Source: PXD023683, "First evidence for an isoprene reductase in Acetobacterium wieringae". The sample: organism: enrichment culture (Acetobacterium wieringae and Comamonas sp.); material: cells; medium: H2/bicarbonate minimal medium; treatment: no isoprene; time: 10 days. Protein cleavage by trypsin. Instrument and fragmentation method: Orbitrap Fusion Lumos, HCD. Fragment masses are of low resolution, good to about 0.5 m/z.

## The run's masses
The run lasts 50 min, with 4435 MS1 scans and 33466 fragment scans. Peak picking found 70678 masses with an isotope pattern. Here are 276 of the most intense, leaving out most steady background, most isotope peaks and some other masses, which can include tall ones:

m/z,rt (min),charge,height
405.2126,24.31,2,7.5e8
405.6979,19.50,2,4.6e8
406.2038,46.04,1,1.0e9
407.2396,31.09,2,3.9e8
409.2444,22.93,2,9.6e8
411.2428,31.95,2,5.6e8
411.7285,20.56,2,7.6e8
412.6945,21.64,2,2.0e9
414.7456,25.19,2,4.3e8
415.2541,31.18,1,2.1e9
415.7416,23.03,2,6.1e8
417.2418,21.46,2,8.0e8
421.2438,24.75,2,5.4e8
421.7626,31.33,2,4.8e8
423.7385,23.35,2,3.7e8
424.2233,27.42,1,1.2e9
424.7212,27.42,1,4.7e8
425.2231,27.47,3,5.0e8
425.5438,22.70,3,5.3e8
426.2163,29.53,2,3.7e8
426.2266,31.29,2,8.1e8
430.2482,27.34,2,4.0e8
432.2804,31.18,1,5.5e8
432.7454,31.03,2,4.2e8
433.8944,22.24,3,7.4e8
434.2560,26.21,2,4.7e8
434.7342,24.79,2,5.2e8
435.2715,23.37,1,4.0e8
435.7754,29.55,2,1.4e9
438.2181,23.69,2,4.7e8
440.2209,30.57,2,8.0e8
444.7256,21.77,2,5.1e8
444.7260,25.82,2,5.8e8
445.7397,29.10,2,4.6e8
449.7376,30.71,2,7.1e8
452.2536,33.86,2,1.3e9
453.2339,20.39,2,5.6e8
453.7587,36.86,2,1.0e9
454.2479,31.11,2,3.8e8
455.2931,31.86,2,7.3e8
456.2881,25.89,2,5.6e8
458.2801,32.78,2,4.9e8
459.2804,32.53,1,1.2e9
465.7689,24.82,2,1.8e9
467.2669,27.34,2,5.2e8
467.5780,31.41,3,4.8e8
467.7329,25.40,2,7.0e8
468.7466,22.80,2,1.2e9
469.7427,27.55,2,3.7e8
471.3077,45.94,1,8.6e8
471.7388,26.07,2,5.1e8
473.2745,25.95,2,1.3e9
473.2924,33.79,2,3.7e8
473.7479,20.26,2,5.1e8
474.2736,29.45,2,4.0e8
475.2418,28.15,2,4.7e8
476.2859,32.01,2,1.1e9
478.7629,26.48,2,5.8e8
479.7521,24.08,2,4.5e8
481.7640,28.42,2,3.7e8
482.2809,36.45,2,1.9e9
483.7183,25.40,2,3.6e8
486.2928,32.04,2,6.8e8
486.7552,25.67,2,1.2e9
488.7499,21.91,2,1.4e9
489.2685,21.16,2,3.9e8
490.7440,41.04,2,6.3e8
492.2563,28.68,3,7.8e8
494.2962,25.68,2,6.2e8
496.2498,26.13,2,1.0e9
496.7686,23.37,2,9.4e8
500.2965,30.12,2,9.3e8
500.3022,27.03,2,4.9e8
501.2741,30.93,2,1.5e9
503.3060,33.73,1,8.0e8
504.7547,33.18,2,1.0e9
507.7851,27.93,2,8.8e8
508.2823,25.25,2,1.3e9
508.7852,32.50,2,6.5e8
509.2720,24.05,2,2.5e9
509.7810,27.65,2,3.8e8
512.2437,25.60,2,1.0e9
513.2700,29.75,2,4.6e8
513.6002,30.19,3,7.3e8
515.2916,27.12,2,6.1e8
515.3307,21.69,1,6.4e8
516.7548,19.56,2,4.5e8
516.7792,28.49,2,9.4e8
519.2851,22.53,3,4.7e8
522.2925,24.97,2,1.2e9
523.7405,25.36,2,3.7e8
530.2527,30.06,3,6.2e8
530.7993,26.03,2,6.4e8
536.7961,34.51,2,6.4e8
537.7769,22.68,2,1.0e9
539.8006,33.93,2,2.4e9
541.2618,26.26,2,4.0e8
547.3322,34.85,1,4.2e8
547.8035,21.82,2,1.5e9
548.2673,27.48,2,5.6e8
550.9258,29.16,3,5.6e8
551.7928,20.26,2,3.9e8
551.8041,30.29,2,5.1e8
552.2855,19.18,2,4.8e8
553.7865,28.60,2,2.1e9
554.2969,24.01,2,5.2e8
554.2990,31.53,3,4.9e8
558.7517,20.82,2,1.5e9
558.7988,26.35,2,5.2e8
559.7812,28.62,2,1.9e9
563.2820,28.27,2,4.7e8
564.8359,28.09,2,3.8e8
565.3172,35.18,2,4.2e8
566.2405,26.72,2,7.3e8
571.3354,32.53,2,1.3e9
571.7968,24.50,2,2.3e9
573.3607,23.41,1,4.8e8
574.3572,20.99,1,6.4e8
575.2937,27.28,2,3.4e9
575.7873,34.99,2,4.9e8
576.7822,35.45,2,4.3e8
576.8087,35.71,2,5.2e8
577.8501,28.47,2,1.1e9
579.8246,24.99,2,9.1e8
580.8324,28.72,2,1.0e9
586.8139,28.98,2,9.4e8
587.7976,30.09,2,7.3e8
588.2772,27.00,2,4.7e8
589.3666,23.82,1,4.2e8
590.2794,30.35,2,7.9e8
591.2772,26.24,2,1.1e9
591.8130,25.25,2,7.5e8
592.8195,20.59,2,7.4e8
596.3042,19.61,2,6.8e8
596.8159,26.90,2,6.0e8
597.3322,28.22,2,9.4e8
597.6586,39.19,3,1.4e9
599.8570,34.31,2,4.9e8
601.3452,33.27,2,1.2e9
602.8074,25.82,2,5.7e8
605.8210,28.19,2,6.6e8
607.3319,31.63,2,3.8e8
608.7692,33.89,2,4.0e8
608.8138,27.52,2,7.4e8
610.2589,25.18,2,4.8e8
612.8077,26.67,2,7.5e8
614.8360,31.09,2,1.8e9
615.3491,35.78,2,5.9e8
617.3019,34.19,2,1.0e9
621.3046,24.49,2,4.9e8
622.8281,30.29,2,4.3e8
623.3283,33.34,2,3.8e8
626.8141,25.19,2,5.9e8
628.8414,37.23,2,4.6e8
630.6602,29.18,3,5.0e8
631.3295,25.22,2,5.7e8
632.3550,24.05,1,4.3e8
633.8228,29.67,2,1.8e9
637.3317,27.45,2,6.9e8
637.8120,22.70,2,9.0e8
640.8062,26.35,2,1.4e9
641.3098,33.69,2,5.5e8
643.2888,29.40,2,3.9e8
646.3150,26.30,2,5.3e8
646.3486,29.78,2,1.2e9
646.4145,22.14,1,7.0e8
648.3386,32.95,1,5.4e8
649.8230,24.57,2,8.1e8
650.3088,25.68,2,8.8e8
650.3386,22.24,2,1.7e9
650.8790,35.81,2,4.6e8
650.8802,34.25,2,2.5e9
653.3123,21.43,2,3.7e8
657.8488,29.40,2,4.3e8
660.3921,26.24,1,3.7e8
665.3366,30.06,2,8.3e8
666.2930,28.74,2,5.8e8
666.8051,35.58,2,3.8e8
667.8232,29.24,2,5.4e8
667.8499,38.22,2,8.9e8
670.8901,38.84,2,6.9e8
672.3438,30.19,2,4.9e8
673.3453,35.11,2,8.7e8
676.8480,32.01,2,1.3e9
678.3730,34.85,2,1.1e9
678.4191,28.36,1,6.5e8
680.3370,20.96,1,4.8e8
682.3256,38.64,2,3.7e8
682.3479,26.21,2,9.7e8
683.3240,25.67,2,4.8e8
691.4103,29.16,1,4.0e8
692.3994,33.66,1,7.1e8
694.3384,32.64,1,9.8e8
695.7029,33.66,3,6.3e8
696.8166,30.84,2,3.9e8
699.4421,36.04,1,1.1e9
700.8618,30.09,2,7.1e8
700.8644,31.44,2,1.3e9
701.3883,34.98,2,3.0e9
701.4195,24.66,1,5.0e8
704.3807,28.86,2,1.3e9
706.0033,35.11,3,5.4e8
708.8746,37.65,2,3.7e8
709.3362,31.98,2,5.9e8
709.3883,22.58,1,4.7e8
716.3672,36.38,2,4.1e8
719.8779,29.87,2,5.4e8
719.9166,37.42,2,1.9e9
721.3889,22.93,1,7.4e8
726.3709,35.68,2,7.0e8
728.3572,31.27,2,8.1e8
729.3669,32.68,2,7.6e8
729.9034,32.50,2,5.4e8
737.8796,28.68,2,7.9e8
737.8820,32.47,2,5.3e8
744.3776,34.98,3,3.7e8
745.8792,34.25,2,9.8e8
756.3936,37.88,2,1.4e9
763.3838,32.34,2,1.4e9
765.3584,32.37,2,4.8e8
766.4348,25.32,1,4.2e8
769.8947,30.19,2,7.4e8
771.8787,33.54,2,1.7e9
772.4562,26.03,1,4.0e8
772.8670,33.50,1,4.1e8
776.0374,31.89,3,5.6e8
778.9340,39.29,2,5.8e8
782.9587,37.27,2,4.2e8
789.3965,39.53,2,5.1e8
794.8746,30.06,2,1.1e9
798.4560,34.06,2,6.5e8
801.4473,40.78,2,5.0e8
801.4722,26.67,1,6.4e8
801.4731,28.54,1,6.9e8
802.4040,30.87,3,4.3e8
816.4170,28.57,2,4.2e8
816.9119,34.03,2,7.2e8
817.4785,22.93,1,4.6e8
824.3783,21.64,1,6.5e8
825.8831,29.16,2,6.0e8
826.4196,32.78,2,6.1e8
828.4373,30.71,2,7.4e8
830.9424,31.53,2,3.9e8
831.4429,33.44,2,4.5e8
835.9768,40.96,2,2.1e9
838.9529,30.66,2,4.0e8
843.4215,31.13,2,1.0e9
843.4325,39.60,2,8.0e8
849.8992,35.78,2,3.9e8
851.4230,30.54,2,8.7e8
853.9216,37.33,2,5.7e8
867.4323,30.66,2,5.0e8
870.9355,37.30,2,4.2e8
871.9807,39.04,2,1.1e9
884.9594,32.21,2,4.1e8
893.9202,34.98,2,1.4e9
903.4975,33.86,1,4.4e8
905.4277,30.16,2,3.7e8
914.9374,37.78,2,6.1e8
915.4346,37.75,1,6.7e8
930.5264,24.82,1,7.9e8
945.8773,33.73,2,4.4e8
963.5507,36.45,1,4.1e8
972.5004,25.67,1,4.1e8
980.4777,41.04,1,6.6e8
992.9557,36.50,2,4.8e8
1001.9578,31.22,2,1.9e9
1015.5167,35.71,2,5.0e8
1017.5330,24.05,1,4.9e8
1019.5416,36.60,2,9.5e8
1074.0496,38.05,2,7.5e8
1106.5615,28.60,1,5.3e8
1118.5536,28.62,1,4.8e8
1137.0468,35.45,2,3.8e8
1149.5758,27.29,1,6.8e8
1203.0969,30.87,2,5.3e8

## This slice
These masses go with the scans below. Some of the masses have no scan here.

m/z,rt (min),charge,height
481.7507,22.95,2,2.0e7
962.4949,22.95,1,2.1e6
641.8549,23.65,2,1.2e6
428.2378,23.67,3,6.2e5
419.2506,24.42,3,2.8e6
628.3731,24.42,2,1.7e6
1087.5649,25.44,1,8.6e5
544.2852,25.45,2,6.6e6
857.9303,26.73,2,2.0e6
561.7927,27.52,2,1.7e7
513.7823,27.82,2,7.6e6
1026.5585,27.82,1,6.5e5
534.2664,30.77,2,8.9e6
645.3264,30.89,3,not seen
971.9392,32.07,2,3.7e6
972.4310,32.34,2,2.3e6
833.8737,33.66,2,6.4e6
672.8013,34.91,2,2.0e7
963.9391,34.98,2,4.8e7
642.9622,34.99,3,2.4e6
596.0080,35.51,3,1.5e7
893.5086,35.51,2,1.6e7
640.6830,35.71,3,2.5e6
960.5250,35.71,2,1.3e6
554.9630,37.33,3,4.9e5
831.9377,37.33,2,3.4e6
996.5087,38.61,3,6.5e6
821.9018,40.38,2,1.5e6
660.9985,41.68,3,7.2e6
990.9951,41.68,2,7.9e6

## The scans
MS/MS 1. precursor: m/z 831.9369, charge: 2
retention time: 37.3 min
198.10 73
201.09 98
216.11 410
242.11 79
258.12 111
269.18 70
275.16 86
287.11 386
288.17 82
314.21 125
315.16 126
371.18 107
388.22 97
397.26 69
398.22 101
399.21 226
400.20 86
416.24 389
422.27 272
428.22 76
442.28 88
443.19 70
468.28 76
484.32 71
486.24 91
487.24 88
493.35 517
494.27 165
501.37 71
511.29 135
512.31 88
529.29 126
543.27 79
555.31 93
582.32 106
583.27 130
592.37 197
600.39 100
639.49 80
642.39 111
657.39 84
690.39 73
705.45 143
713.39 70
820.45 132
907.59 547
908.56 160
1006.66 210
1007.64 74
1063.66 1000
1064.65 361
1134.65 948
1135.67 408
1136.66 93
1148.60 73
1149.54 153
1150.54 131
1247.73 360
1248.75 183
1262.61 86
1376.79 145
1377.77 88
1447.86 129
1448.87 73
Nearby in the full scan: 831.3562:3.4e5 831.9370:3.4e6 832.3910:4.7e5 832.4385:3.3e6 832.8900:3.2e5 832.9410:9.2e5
Possible peptides:
1) TNAELAGVSDLVAFQK | 99%
What each peak is:
- y2, 275.16
- y3, 422.27
- y4, 493.35
- y5, 592.37
- y6, 705.45
- y7, 820.45
- y8, 907.59
- y9, 1006.66
- y10, 1063.66
- y11, 1134.65
- y12, 1247.73
- y13, 1376.79
- y14, 1447.86
- b2, 216.11
- b3, 287.11
- b4, 416.24
- b5, 529.29
- b6, 600.39
- b7, 657.39
- y2-NH3, 258.12
- b2-H2O, 198.10
- b3-H2O, 269.18
- b4-H2O, 398.22
- b4-NH3, 399.21
- b5-H2O, 511.29
- b6-H2O, 582.32
- b6-NH3, 583.27
- b7-H2O, 639.49
- a4, 388.22
- a5, 501.37
- b4-NH3 M+1, 400.20
- y4 M+1, 494.27
- y8 M+1, 908.56
- y9 M+1, 1007.64
- y10 M+1, 1064.65
- y11 M+1, 1135.67
- y12 M+1, 1248.75
- y13 M+1, 1377.77
- y14 M+1, 1448.87

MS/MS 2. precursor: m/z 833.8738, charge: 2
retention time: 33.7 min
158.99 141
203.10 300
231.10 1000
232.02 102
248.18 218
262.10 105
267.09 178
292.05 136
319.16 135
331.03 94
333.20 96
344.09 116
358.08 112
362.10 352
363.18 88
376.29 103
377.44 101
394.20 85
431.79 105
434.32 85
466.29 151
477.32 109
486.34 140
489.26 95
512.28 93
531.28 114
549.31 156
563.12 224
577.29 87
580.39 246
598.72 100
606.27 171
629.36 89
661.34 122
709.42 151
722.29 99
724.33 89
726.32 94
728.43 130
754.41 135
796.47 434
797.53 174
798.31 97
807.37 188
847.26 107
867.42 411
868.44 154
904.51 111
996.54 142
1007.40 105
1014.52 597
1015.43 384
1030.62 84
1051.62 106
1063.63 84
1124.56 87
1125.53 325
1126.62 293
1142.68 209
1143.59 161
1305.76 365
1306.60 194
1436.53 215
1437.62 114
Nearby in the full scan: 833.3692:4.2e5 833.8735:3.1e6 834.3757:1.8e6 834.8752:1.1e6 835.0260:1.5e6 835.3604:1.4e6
Possible peptides:
1) TEMYQFASENFATK | 99%
What each peak is:
- y2, 248.18
- y3, 319.16
- y4, 466.29
- y5, 580.39
- y6, 709.42
- y7, 796.47
- y8, 867.42
- y8^2, 434.32
- y9, 1014.52
- y10, 1142.68
- y11, 1305.76
- y12, 1436.53
- b2, 231.10
- b3, 362.10
- y9-H2O, 996.54
- y10-H2O, 1124.56
- y10-NH3, 1125.53
- b3-H2O, 344.09
- a2, 203.10
- b3 M+1, 363.18
- y7 M+1, 797.53
- y8 M+1, 868.44
- y9 M+1, 1015.43
- y10-NH3 M+1, 1126.62
- y10 M+1, 1143.59
- y11 M+1, 1306.60
- y12 M+1, 1437.62

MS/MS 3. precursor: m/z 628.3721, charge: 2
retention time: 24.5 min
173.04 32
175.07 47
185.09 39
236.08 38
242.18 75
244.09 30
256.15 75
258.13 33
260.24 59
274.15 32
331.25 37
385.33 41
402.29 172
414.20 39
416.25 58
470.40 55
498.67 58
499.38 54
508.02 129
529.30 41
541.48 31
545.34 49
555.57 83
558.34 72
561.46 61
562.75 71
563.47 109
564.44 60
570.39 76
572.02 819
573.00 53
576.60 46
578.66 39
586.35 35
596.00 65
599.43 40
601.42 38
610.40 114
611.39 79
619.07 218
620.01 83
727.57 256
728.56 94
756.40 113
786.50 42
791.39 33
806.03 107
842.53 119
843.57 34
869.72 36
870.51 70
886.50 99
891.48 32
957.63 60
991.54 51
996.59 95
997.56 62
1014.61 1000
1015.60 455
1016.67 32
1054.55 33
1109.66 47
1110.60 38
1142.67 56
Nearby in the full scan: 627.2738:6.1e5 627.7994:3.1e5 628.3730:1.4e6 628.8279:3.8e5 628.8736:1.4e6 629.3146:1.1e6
Possible peptides:
1) IKGDDTRPLLK | 99%
What each peak is:
- y2, 260.24
- y4, 470.40
- y6, 727.57
- y7, 842.53
- y8, 957.63
- y9, 1014.61
- y9^2, 508.02
- y10, 1142.67
- y10^2, 572.02
- b4, 414.20
- b5, 529.30
- b7, 786.50
- b9, 996.59
- b10, 1109.66
- b10^2, 555.57
- y6 M+1, 728.56
- y7 M+1, 843.57
- y9 M+1, 1015.60
- b10 M+1, 1110.60

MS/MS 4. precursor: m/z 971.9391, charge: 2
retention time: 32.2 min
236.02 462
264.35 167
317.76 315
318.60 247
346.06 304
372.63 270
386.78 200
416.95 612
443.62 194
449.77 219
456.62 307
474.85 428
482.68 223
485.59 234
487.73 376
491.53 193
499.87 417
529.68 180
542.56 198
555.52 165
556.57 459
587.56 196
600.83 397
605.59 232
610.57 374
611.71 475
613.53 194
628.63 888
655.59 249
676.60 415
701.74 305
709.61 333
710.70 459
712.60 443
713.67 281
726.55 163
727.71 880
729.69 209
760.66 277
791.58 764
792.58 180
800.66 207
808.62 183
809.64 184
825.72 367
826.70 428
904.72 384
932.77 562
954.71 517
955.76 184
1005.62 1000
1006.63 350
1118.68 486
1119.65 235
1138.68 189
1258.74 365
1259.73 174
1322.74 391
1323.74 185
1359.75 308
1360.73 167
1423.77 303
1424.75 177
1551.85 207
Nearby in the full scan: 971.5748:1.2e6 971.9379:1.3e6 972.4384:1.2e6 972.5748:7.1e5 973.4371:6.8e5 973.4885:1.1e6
Possible peptides:
1) DFEGATGM(+15.99)ITIDANGDATK | 99%
What each peak is:
- y5, 491.53
- y6, 605.59
- y7, 676.60
- y8, 791.58
- y9, 904.72
- y10, 1005.62
- y11, 1118.68
- y13, 1322.74
- y14, 1423.77
- y14^2, 712.60
- y16, 1551.85
- b8, 825.72
- y6-H2O, 587.56
- y8 M+1, 792.58
- y10 M+1, 1006.63
- y11 M+1, 1119.65
- y13 M+1, 1323.74
- y14 M+1, 1424.75

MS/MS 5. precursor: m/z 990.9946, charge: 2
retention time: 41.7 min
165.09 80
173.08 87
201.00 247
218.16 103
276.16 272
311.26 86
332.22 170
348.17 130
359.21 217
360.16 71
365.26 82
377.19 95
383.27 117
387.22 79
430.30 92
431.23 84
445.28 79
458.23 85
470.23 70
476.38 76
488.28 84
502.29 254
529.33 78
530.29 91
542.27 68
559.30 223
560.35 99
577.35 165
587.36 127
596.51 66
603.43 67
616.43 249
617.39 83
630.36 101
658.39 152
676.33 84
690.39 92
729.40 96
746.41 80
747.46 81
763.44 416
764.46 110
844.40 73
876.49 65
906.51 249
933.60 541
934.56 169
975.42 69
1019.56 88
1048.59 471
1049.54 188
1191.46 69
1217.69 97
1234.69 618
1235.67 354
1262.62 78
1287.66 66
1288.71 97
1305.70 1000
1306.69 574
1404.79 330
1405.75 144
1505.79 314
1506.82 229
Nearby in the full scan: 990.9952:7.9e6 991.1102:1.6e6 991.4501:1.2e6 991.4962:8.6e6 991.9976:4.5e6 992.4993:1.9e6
Possible peptides:
1) AEFQTVAWDGIFNGLNAK | 99%
What each peak is:
- y2, 218.16
- y3, 332.22
- y4, 445.28
- y5, 502.29
- y6, 616.43
- y7, 763.44
- y8, 876.49
- y9, 933.60
- y10, 1048.59
- y11, 1234.69
- y12, 1305.70
- y13, 1404.79
- y14, 1505.79
- b2, 201.00
- b3, 348.17
- b4, 476.38
- b5, 577.35
- b6, 676.33
- b7, 747.46
- y7-NH3, 746.41
- y11-NH3, 1217.69
- y12-H2O, 1287.66
- y12-NH3, 1288.71
- b4-H2O, 458.23
- b5-H2O, 559.30
- b6-H2O, 658.39
- b7-H2O, 729.40
- a2, 173.08
- y6 M+1, 617.39
- y7 M+1, 764.46
- y9 M+1, 934.56
- y10 M+1, 1049.54
- y11 M+1, 1235.67
- y12 M+1, 1306.69
- y13 M+1, 1405.75
- y14 M+1, 1506.82

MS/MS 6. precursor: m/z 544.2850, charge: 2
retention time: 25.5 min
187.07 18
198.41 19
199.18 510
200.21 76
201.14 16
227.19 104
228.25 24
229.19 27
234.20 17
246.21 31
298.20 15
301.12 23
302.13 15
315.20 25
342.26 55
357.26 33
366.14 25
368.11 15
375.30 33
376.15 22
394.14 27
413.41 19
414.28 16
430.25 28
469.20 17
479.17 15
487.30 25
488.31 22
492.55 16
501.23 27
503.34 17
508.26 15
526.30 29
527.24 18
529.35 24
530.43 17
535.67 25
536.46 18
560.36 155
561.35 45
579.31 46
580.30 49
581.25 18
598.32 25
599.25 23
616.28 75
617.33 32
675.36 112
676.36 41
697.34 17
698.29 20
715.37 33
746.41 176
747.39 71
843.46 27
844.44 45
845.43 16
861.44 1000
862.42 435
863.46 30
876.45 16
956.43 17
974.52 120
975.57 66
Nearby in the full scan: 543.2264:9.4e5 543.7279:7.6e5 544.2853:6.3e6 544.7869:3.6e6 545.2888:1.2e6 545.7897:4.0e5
Possible peptides:
1) LIDADGQEVK | 99%
What each peak is:
- y2, 246.21
- y3, 375.30
- y4, 503.34
- y5, 560.36
- y6, 675.36
- y7, 746.41
- y8, 861.44
- y9, 974.52
- b2, 227.19
- b3, 342.26
- y2-NH3, 229.19
- y3-H2O, 357.26
- y8-H2O, 843.46
- y8-NH3, 844.44
- a2, 199.18
- y5 M+1, 561.35
- y6 M+1, 676.36
- y7 M+1, 747.39
- y8-NH3 M+1, 845.43
- y8 M+1, 862.42
- y9 M+1, 975.57

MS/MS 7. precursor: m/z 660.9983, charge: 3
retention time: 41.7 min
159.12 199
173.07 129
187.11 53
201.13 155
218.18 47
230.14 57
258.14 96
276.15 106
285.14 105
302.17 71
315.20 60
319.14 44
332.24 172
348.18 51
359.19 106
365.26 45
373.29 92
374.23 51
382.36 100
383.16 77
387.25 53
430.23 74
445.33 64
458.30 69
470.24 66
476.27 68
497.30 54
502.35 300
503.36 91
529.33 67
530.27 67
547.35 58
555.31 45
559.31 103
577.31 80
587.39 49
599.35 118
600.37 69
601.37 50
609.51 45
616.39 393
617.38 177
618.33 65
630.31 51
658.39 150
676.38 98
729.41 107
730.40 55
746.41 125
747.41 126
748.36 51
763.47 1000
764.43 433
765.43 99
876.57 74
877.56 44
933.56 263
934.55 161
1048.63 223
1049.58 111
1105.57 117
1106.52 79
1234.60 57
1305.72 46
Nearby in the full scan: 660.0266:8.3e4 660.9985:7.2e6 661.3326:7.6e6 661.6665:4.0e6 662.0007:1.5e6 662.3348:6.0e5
The same neutral mass as scan 5, in a different charge state and at about the same time. The peaks in common include scan 5's y4, y5, y6, y7, y8, y10, y11 and y12.
Possible peptides:
1) AEFQTVAWDGIFNGLNAK | 99%
What each peak is:
- y2, 218.18
- y3, 332.24
- y4, 445.33
- y5, 502.35
- y6, 616.39
- y7, 763.47
- y7^2, 382.36
- y8, 876.57
- y10, 1048.63
- y11, 1234.60
- y12, 1305.72
- b2, 201.13
- b3, 348.18
- b4, 476.27
- b5, 577.31
- b6, 676.38
- b7, 747.41
- b10, 1105.57
- y3-NH3, 315.20
- y6-NH3, 599.35
- y7-NH3, 746.41
- b5-H2O, 559.31
- b6-H2O, 658.39
- b7-H2O, 729.41
- a2, 173.07
- y9 or b8, 933.56
- W immonium, 159.12
- y5 M+1, 503.36
- y6 M+1, 617.38
- b7 M+1, 748.36
- y7 M+1, 764.43
- y8 M+1, 877.56
- y10 M+1, 1049.58
- b10 M+1, 1106.52

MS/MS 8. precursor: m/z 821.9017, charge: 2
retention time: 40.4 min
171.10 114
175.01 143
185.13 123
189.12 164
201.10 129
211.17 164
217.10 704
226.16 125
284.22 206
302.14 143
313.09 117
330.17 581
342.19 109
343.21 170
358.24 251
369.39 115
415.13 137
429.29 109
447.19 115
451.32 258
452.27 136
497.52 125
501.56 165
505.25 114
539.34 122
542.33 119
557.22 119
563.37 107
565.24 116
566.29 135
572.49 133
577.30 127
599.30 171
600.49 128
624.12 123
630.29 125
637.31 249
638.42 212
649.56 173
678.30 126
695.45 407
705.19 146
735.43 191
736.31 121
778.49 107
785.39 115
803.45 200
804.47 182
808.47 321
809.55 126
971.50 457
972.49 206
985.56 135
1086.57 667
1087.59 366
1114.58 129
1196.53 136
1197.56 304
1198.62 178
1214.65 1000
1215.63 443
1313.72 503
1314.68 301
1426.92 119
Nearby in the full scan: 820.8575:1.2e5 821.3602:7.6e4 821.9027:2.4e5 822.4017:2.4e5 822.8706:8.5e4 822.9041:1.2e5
Possible peptides:
1) SEIVQDYIEDYLR | 99%
What each peak is:
- y3, 451.32
- y4, 566.29
- y5, 695.45
- y6, 808.47
- y7, 971.50
- y8, 1086.57
- y9, 1214.65
- y10, 1313.72
- y12^2, 778.49
- b2, 217.10
- b3, 330.17
- b4, 429.29
- b5, 557.22
- y9-NH3, 1197.56
- b5-H2O, 539.34
- a2, 189.12
- a3, 302.14
- y6 M+1, 809.55
- y7 M+1, 972.49
- y8 M+1, 1087.59
- y9-NH3 M+1, 1198.62
- y9 M+1, 1215.63
- y10 M+1, 1314.68

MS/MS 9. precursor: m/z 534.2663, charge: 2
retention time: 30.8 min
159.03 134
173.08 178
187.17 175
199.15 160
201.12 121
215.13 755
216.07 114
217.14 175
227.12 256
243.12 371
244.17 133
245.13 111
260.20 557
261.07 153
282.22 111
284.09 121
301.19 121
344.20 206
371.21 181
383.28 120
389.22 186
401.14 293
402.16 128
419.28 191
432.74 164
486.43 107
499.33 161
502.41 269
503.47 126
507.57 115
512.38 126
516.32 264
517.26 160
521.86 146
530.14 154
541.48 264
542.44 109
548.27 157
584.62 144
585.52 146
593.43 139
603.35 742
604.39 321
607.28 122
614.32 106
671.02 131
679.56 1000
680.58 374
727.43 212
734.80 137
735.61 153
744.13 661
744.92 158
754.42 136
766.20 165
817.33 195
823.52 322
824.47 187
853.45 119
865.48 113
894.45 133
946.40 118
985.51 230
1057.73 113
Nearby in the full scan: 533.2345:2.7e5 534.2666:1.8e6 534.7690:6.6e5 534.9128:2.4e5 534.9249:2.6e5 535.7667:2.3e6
Possible peptides:
1) EDGYTLEIK | 99%
What each peak is:
- y2, 260.20
- y3, 389.22
- y4, 502.41
- y5, 603.35
- y7, 823.52
- b2, 245.13
- b2-H2O, 227.12
- b3-H2O, 284.09
- b5-H2O, 548.27
- a2, 217.14
- y5 M+1, 604.39
- y7 M+1, 824.47

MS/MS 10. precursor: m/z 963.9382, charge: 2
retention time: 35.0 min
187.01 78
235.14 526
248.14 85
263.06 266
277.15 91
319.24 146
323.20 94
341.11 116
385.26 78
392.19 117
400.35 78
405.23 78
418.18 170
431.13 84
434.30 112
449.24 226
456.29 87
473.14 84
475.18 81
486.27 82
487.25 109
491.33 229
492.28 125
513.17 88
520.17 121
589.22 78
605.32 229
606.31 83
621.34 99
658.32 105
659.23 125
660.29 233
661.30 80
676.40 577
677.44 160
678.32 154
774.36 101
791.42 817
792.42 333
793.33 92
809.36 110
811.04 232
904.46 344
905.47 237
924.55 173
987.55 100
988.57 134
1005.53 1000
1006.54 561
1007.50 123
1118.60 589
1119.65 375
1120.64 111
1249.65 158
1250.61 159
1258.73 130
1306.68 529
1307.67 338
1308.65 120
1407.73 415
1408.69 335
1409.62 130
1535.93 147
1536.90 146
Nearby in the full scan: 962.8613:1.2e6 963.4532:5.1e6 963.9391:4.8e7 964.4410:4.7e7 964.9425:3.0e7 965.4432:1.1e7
Relative to scan 4, this peptide measures about 16.00 Da lighter. Shared peaks include scan 4's y5, y6, y7, y8, y9, y10 and y11. Shifted by that mass: scan 4's b8 to 809.36, y13 to 1306.68, y14 to 1407.73, y16 to 1535.93.
Possible peptides:
1) DFEGATGMITIDANGDATK | 99%
What each peak is:
- y2, 248.14
- y3, 319.24
- y4, 434.30
- y5, 491.33
- y6, 605.32
- y7, 676.40
- y8, 791.42
- y9, 904.46
- y10, 1005.53
- y11, 1118.60
- y12, 1249.65
- y13, 1306.68
- y14, 1407.73
- y16, 1535.93
- b2, 263.06
- b3, 392.19
- b4, 449.24
- b5, 520.17
- b6, 621.34
- b7, 678.32
- b8, 809.36
- y7-H2O, 658.32
- y8-NH3, 774.36
- y10-H2O, 987.55
- y10-NH3, 988.57
- b4-H2O, 431.13
- b7-H2O, 660.29
- a2, 235.14
- y6 M+1, 606.31
- y7 M+1, 677.44
- y8 M+1, 792.42
- y9 M+1, 905.47
- y10 M+1, 1006.54
- y11 M+1, 1119.65
- y13 M+1, 1307.67
- y14 M+1, 1408.69
- y16 M+1, 1536.90

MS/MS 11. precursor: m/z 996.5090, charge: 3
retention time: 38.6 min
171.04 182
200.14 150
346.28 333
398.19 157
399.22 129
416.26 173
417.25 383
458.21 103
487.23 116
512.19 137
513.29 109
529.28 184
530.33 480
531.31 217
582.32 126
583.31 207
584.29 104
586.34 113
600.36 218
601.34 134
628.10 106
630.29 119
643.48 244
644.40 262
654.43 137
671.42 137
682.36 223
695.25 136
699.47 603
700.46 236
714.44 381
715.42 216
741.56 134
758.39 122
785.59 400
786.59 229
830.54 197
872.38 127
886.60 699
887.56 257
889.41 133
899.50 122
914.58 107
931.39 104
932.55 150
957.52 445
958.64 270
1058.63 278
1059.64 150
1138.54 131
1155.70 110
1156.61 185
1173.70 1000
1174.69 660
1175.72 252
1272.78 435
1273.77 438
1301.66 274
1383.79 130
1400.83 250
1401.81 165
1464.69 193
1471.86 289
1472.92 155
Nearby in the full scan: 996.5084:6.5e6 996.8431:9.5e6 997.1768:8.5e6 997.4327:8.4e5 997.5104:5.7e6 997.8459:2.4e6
Possible peptides:
1) AVLDSNVMTNQNTQAQVDTATAAILAAQK | 99%
What each peak is:
- y3, 346.28
- y4, 417.25
- y5, 530.33
- y6, 643.48
- y7, 714.44
- y8, 785.59
- y9, 886.60
- y10, 957.52
- y11, 1058.63
- y12, 1173.70
- y13, 1272.78
- y14, 1400.83
- y15, 1471.86
- b2, 171.04
- b6, 600.36
- b7, 699.47
- b8, 830.54
- b9, 931.39
- y12-H2O, 1155.70
- y14-NH3, 1383.79
- b6-H2O, 582.32
- b6-NH3, 583.31
- b7-NH3, 682.36
- b9-NH3, 914.58
- a7, 671.42
- b11-NH3 or y12-NH3, 1156.61
- y5 M+1, 531.31
- b6-NH3 M+1, 584.29
- b7 M+1, 700.46
- y7 M+1, 715.42
- y8 M+1, 786.59
- y9 M+1, 887.56
- y10 M+1, 958.64
- y11 M+1, 1059.64
- y12 M+1, 1174.69
- y13 M+1, 1273.77
- y14 M+1, 1401.81
- y15 M+1, 1472.92

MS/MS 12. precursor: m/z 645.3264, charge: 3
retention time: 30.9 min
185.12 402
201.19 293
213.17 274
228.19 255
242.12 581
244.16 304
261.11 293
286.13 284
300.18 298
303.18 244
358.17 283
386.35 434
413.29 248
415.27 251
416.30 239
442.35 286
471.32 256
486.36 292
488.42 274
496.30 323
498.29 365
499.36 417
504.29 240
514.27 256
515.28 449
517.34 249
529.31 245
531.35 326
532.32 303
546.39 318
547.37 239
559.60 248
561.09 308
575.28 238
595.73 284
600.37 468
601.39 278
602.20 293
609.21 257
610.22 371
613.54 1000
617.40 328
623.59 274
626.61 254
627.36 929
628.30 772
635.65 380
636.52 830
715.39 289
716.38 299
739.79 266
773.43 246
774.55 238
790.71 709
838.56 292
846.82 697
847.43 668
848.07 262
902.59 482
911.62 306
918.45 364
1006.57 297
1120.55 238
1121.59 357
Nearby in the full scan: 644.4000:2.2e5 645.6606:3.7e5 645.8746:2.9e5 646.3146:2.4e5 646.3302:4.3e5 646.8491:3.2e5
Possible peptides:
1) IQLTGTQADKYDVYYR | 80%
What each peak is:
- y4, 600.37
- y5, 715.39
- y5^2, 358.17
- y7, 1006.57
- y8, 1121.59
- y8^2, 561.09
- y12^2, 739.79
- y13^2, 790.71
- y14^2, 846.82
- b2, 242.12
- b11^2, 610.22

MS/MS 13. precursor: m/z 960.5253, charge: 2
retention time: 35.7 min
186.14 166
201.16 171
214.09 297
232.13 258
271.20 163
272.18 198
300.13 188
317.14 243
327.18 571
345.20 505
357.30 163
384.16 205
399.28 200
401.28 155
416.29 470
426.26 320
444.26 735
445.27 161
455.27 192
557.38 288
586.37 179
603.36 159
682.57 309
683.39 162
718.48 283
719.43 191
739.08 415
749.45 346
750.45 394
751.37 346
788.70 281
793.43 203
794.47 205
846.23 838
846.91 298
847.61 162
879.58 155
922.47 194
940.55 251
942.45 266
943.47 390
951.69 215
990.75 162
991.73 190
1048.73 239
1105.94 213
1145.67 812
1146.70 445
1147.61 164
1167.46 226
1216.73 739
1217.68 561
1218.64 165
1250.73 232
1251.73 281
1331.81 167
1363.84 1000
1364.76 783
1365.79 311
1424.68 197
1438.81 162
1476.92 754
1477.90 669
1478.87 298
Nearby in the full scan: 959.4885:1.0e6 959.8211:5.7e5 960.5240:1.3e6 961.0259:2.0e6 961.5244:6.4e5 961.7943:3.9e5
Possible peptides:
1) SGSLVIFAGELKDQTGAVK | 99%
What each peak is:
- y6, 603.36
- y7, 718.48
- y11, 1145.67
- y12, 1216.73
- y13, 1363.84
- y13^2, 682.57
- y14, 1476.92
- y14^2, 739.08
- y15^2, 788.70
- b3, 232.13
- b4, 345.20
- b5, 444.26
- b6, 557.38
- y4-NH3, 357.30
- y6-NH3, 586.37
- b3-H2O, 214.09
- b4-H2O, 327.18
- b5-H2O, 426.26
- a5, 416.29
- y3 or a4, 317.14
- prec-H2O^2, 951.69
- b5 M+1, 445.27
- y11 M+1, 1146.70
- y12 M+1, 1217.68
- y13 M+1, 1364.76
- y14 M+1, 1477.90

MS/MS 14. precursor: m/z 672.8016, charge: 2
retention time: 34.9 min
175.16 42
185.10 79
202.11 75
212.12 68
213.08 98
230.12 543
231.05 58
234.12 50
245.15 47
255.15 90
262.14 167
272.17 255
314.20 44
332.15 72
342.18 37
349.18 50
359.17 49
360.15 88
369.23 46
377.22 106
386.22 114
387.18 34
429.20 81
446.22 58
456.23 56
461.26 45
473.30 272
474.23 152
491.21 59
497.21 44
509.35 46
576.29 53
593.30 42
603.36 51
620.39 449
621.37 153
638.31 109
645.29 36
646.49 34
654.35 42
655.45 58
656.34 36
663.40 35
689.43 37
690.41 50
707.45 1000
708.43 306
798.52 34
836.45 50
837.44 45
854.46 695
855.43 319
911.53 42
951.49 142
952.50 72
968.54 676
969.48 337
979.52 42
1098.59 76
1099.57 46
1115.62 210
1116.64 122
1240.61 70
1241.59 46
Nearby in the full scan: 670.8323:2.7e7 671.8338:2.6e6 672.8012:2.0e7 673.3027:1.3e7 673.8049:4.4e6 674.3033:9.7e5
Possible peptides:
1) DNFNFSFSNPR | 99%
What each peak is:
- y1, 175.16
- y2, 272.17
- y3, 386.22
- y4, 473.30
- y5, 620.39
- y6, 707.45
- y7, 854.46
- y8, 968.54
- y9, 1115.62
- b2, 230.12
- b3, 377.22
- b4, 491.21
- b5, 638.31
- y2-NH3, 255.15
- y3-NH3, 369.23
- y4-NH3, 456.23
- y5-NH3, 603.36
- y6-H2O, 689.43
- y6-NH3, 690.41
- y7-H2O, 836.45
- y8-NH3, 951.49
- y9-NH3, 1098.59
- b2-H2O, 212.12
- b2-NH3, 213.08
- b3-H2O, 359.17
- b3-NH3, 360.15
- a2, 202.11
- a3, 349.18
- y3 M+1, 387.18
- y5 M+1, 621.37
- y6 M+1, 708.43
- y7 M+1, 855.43
- y8-NH3 M+1, 952.50
- y8 M+1, 969.48
- y9-NH3 M+1, 1099.57
- y9 M+1, 1116.64

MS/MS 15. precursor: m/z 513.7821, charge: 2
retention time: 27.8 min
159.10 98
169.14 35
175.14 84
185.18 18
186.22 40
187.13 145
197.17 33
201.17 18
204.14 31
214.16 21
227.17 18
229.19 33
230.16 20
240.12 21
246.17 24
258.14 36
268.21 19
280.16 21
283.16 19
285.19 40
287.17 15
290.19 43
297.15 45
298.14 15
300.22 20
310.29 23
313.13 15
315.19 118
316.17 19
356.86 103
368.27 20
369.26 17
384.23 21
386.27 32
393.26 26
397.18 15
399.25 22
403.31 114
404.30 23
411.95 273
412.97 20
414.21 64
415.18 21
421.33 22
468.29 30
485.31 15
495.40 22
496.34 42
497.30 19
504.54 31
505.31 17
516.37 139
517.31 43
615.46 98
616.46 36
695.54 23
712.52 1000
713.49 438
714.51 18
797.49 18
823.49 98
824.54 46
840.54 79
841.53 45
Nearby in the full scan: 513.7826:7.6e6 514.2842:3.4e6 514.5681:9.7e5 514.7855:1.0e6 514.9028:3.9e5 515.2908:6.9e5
Possible peptides:
1) GEQPVIIDR | 99%
What each peak is:
- y1, 175.14
- y2, 290.19
- y3, 403.31
- y4, 516.37
- y5, 615.46
- y6, 712.52
- y6^2, 356.86
- y7, 840.54
- b2, 187.13
- b3, 315.19
- y3-NH3, 386.27
- y6-NH3, 695.54
- y7-NH3, 823.49
- y7-H2O^2, 411.95
- b2-H2O, 169.14
- b3-H2O, 297.15
- a2, 159.10
- a4, 384.23
- y3 M+1, 404.30
- y4 M+1, 517.31
- y5 M+1, 616.46
- y6 M+1, 713.49
- y7 M+1, 841.53

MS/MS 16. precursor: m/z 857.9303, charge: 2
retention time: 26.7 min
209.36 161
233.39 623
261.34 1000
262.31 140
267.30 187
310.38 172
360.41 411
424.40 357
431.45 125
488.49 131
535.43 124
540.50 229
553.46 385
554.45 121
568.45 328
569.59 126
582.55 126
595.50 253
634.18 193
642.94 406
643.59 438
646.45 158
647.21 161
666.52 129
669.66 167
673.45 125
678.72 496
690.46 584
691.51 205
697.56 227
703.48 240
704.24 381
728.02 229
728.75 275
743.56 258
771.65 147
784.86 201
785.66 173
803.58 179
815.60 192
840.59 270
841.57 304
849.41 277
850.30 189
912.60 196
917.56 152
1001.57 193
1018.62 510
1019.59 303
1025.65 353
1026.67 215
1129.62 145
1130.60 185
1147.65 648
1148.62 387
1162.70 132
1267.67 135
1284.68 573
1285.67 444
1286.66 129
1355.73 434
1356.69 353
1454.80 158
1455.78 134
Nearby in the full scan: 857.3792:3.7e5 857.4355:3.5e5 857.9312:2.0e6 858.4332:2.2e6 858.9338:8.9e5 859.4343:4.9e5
Possible peptides:
1) FLVAHETNIHENYK | 99%
What each peak is:
- y2, 310.38
- y3, 424.40
- y4, 553.46
- y5, 690.46
- y6, 803.58
- y7, 917.56
- y8, 1018.62
- y9, 1147.65
- y10, 1284.68
- y10^2, 642.94
- y11, 1355.73
- y11^2, 678.72
- y12, 1454.80
- y12^2, 728.02
- b2, 261.34
- b3, 360.41
- b4, 431.45
- b5, 568.45
- b6, 697.56
- b8, 912.60
- b9, 1025.65
- b10, 1162.70
- b11^2, 646.45
- b12^2, 703.48
- y4-H2O, 535.43
- y5-NH3, 673.45
- y8-NH3, 1001.57
- y9-H2O, 1129.62
- y9-NH3, 1130.60
- y10-NH3, 1267.67
- a2, 233.39
- a5, 540.50
- y4 M+1, 554.45
- b5 M+1, 569.59
- y5 M+1, 691.51
- y8 M+1, 1019.59
- b9 M+1, 1026.67
- y9 M+1, 1148.62
- y10 M+1, 1285.67
- y11 M+1, 1356.69
- y12 M+1, 1455.78

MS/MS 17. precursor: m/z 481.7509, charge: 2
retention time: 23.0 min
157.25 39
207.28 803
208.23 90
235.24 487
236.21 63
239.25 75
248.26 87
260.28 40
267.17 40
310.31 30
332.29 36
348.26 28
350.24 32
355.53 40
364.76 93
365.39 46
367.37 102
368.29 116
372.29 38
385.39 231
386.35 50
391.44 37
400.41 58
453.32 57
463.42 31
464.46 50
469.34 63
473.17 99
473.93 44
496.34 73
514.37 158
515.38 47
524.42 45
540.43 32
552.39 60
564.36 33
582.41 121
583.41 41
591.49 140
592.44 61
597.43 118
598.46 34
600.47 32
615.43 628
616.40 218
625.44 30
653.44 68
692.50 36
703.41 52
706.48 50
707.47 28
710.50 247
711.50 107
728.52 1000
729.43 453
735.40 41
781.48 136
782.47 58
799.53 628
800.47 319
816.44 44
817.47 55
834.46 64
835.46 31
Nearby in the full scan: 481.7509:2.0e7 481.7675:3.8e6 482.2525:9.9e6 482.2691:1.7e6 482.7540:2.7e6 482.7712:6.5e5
Possible peptides:
1) YALTEHTK | 99%
What each peak is:
- y2, 248.26
- y3, 385.39
- y4, 514.37
- y5, 615.43
- y6, 728.52
- y6^2, 364.76
- y7, 799.53
- b2, 235.24
- b3, 348.26
- b7, 816.44
- y3-H2O, 367.37
- y3-NH3, 368.29
- y4-H2O, 496.34
- y5-H2O, 597.43
- y6-H2O, 710.50
- y7-H2O, 781.48
- a2, 207.28
- prec-H2O^2, 473.17
- y3 M+1, 386.35
- y4 M+1, 515.38
- y5 M+1, 616.40
- y6 M+1, 729.43
- y7 M+1, 800.47

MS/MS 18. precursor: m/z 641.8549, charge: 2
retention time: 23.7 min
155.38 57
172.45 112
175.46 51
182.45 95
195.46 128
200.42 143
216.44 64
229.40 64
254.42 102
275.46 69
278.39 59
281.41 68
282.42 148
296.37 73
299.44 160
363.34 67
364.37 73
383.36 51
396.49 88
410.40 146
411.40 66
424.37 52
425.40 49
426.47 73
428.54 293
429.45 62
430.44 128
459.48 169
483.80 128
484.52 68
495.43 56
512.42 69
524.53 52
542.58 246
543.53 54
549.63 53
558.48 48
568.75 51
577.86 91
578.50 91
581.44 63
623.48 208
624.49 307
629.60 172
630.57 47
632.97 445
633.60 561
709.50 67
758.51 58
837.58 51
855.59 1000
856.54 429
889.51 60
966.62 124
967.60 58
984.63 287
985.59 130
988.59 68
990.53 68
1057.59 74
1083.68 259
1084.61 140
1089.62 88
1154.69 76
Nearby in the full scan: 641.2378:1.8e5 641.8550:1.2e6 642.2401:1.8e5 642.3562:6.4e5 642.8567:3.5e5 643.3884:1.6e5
Possible peptides:
1) QAVEPESPGLKK | 99%
What each peak is:
- y2, 275.46
- y5, 542.58
- y6, 629.60
- y7, 758.51
- y8, 855.59
- y9, 984.63
- y10, 1083.68
- y11, 1154.69
- y11^2, 577.86
- b2, 200.42
- b3, 299.44
- y5-H2O, 524.53
- y8-H2O, 837.58
- y9-H2O, 966.62
- b2-H2O, 182.45
- b3-H2O, 281.41
- b3-NH3, 282.42
- b4-H2O, 410.40
- b10-H2O, 990.53
- a2, 172.45
- prec-H2O^2, 632.97
- y5 M+1, 543.53
- y6 M+1, 630.57
- y8 M+1, 856.54
- y9 M+1, 985.59
- y10 M+1, 1084.61

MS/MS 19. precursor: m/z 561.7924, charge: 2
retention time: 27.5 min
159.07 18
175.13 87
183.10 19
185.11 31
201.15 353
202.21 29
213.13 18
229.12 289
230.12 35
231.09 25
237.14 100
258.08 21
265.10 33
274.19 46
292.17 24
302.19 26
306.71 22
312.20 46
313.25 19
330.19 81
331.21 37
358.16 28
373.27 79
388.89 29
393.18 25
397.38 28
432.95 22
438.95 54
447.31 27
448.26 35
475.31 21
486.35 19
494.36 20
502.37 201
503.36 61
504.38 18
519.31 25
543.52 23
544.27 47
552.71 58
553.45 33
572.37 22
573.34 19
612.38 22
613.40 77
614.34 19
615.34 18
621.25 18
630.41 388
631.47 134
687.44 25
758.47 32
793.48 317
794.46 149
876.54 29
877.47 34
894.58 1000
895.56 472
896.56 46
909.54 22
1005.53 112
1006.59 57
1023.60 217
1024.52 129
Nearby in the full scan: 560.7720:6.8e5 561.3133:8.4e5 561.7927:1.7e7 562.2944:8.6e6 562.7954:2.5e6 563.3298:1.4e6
Possible peptides:
1) VETYQEVVR | 99%
What each peak is:
- y1, 175.13
- y2, 274.19
- y3, 373.27
- y4, 502.37
- y5, 630.41
- y6, 793.48
- y6^2, 397.38
- y7, 894.58
- y8, 1023.60
- b2, 229.12
- b3, 330.19
- b5, 621.25
- y5-H2O, 612.38
- y5-NH3, 613.40
- y7-H2O, 876.54
- y7-NH3, 877.47
- y8-H2O, 1005.53
- b3-H2O, 312.20
- b4-H2O, 475.31
- a2, 201.15
- a3, 302.19
- y4 M+1, 503.36
- y5-NH3 M+1, 614.34
- y5 M+1, 631.47
- y6 M+1, 794.46
- y7 M+1, 895.56
- y8 M+1, 1024.52

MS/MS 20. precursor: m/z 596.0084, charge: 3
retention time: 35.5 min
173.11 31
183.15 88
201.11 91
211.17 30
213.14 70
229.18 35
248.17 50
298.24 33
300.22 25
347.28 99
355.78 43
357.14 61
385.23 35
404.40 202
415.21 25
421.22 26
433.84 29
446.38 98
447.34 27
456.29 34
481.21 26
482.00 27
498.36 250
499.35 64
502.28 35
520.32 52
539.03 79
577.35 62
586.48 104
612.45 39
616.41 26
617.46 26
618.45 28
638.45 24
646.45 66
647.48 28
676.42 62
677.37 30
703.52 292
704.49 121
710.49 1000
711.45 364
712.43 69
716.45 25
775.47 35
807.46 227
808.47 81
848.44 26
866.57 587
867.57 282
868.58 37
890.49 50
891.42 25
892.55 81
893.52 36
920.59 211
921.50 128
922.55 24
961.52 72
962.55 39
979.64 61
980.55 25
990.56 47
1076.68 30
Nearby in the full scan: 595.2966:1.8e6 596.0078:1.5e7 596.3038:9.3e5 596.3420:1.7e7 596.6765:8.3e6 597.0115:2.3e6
Possible peptides:
1) REVLPDPIYGSIVVTK | 99%
What each peak is:
- y2, 248.17
- y3, 347.28
- y4, 446.38
- y6, 646.45
- y7, 703.52
- y8, 866.57
- y8^2, 433.84
- y9, 979.64
- y10, 1076.68
- y10^2, 539.03
- b3, 385.23
- b4, 498.36
- b5^2, 298.24
- b6, 710.49
- b6^2, 355.78
- b7, 807.46
- b7^2, 404.40
- b8, 920.59
- a8, 892.55
- y4 M+1, 447.34
- b4 M+1, 499.35
- y6 M+1, 647.48
- y7 M+1, 704.49
- b6 M+1, 711.45
- b7 M+1, 808.47
- y8 M+1, 867.57
- b8 M+1, 921.50
- y9 M+1, 980.55

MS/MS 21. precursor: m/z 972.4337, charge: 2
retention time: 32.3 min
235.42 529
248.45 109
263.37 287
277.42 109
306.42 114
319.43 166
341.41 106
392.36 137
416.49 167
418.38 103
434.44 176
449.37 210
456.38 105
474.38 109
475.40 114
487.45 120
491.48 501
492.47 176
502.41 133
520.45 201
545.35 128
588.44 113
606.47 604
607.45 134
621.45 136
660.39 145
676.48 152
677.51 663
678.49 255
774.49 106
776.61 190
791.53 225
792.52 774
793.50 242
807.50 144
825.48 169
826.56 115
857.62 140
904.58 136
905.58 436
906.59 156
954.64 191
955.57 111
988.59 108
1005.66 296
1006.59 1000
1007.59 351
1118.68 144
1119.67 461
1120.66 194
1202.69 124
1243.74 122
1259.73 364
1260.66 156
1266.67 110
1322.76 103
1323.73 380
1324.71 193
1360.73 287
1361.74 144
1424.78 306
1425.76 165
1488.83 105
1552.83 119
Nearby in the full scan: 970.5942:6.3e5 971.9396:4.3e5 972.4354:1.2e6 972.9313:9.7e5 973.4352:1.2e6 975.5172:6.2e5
Compared with scan 10, this peptide measures about 16.99 Da heavier. Shared peaks include scan 10's b3, b4, b5, b6, y2, y3, y4 and y5. Moved by the same mass: that scan's y12 to 1266.67, y13 to 1323.73, y14 to 1424.78, y16 to 1552.83.
Possible peptides:
1) DFEGATGM(+15.99)ITIDAN(+0.98)GDATK | 95%
What each peak is:
- y2, 248.45
- y3, 319.43
- y4, 434.44
- y5, 491.48
- y6, 606.47
- y7, 677.51
- y8, 792.52
- y9, 905.58
- y10, 1006.59
- y11, 1119.67
- y12, 1266.67
- y13, 1323.73
- y14, 1424.78
- y16, 1552.83
- b2, 263.37
- b3, 392.36
- b4, 449.37
- b5, 520.45
- b6, 621.45
- b8, 825.48
- y4-H2O, 416.49
- y5-NH3, 474.38
- y6-H2O, 588.44
- y8-H2O, 774.49
- y10-H2O, 988.59
- b5-H2O, 502.41
- b8-H2O, 807.50
- a2, 235.42
- b7-H2O or y7-NH3, 660.39
- y6 M+1, 607.45
- y8 M+1, 793.50
- b8 M+1, 826.56
- y9 M+1, 906.59
- y10 M+1, 1007.59
- y11 M+1, 1120.66
- y13 M+1, 1324.71
- y14 M+1, 1425.76

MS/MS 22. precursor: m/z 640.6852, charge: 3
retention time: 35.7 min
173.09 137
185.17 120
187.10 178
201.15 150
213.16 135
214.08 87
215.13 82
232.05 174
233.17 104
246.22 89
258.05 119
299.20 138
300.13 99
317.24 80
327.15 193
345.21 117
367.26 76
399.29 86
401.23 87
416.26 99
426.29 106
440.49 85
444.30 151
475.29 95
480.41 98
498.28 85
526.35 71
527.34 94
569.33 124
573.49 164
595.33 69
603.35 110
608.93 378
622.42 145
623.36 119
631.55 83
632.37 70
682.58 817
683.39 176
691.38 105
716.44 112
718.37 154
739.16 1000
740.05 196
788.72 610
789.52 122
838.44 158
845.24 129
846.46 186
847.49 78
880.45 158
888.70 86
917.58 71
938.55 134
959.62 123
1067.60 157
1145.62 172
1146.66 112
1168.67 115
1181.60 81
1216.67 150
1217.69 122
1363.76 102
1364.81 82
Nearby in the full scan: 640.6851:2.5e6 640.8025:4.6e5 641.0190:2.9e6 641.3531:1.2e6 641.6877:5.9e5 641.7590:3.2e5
The same neutral mass as scan 13, at another charge and at about the same time. Shared peaks include scan 13's y6, y7, y11, y12, y13, y13^2, y14^2 and y15^2.
Possible peptides:
1) SGSLVIFAGELKDQTGAVK | 99%
What each peak is:
- y2, 246.22
- y3, 317.24
- y5, 475.29
- y6, 603.35
- y7, 718.37
- y8, 846.46
- y9, 959.62
- y9^2, 480.41
- y11, 1145.62
- y11^2, 573.49
- y12, 1216.67
- y12^2, 608.93
- y13, 1363.76
- y13^2, 682.58
- y14^2, 739.16
- y15^2, 788.72
- y15^3, 526.35
- y16^2, 845.24
- y17^2, 888.70
- b3, 232.05
- b4, 345.21
- b5, 444.30
- y3-H2O, 299.20
- b4-H2O, 327.15
- b5-H2O, 426.29
- a5, 416.26
- y8 M+1, 847.49
- y11 M+1, 1146.66
- y12 M+1, 1217.69
- y13 M+1, 1364.81

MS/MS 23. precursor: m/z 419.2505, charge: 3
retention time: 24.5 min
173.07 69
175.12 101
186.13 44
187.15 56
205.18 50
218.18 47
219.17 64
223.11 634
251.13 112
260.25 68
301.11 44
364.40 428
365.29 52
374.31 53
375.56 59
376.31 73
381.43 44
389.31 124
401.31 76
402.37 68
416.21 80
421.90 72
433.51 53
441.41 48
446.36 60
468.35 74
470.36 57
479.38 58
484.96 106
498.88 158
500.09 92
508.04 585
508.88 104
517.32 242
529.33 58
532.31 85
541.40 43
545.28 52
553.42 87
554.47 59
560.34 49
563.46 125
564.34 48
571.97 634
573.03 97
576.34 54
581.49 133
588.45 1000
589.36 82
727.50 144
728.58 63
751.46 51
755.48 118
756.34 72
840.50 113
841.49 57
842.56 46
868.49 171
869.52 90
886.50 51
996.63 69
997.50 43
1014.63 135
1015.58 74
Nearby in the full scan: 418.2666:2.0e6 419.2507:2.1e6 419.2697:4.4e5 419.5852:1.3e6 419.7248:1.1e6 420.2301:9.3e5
Same neutral mass as scan 3, in a different charge state and at about the same time. Shared peaks include that scan's b5, b9, y2, y4, y6, y9, y9^2 and y10^2.
Possible peptides:
1) IKGDDTRPLLK | 99%
What each peak is:
- y2, 260.25
- y4, 470.36
- y6, 727.50
- y6^2, 364.40
- y7^2, 421.90
- y8^2, 479.38
- y9, 1014.63
- y9^2, 508.04
- y10^2, 571.97
- b5, 529.33
- b9, 996.63
- b9^2 or y9-H2O^2, 498.88
- y6 M+1, 728.58
- b9 M+1, 997.50
- y9 M+1, 1015.58

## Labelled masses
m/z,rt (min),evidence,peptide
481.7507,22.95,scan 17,YALTEHTK
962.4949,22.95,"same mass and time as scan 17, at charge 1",YALTEHTK
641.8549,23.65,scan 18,QAVEPESPGLKK
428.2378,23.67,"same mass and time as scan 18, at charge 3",QAVEPESPGLKK
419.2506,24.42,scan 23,IKGDDTRPLLK
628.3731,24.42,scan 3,IKGDDTRPLLK
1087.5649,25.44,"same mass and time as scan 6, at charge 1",LIDADGQEVK
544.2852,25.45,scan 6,LIDADGQEVK
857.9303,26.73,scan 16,FLVAHETNIHENYK
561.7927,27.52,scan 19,VETYQEVVR
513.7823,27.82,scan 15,GEQPVIIDR
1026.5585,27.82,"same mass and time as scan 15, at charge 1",GEQPVIIDR
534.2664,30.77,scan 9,EDGYTLEIK
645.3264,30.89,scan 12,IQLTGTQADKYDVYYR (uncertain)
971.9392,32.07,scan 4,DFEGATGM(+15.99)ITIDANGDATK
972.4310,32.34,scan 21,DFEGATGM(+15.99)ITIDAN(+0.98)GDATK
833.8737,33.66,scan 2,TEMYQFASENFATK
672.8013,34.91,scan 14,DNFNFSFSNPR
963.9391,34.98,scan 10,DFEGATGMITIDANGDATK
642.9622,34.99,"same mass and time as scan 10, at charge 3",DFEGATGMITIDANGDATK
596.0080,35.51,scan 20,REVLPDPIYGSIVVTK
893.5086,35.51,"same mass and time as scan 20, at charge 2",REVLPDPIYGSIVVTK
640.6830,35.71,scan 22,SGSLVIFAGELKDQTGAVK
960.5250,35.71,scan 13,SGSLVIFAGELKDQTGAVK
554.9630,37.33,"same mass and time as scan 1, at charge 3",TNAELAGVSDLVAFQK
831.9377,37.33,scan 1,TNAELAGVSDLVAFQK
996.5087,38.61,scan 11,AVLDSNVMTNQNTQAQVDTATAAILAAQK
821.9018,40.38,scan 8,SEIVQDYIEDYLR
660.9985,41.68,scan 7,AEFQTVAWDGIFNGLNAK
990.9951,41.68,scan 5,AEFQTVAWDGIFNGLNAK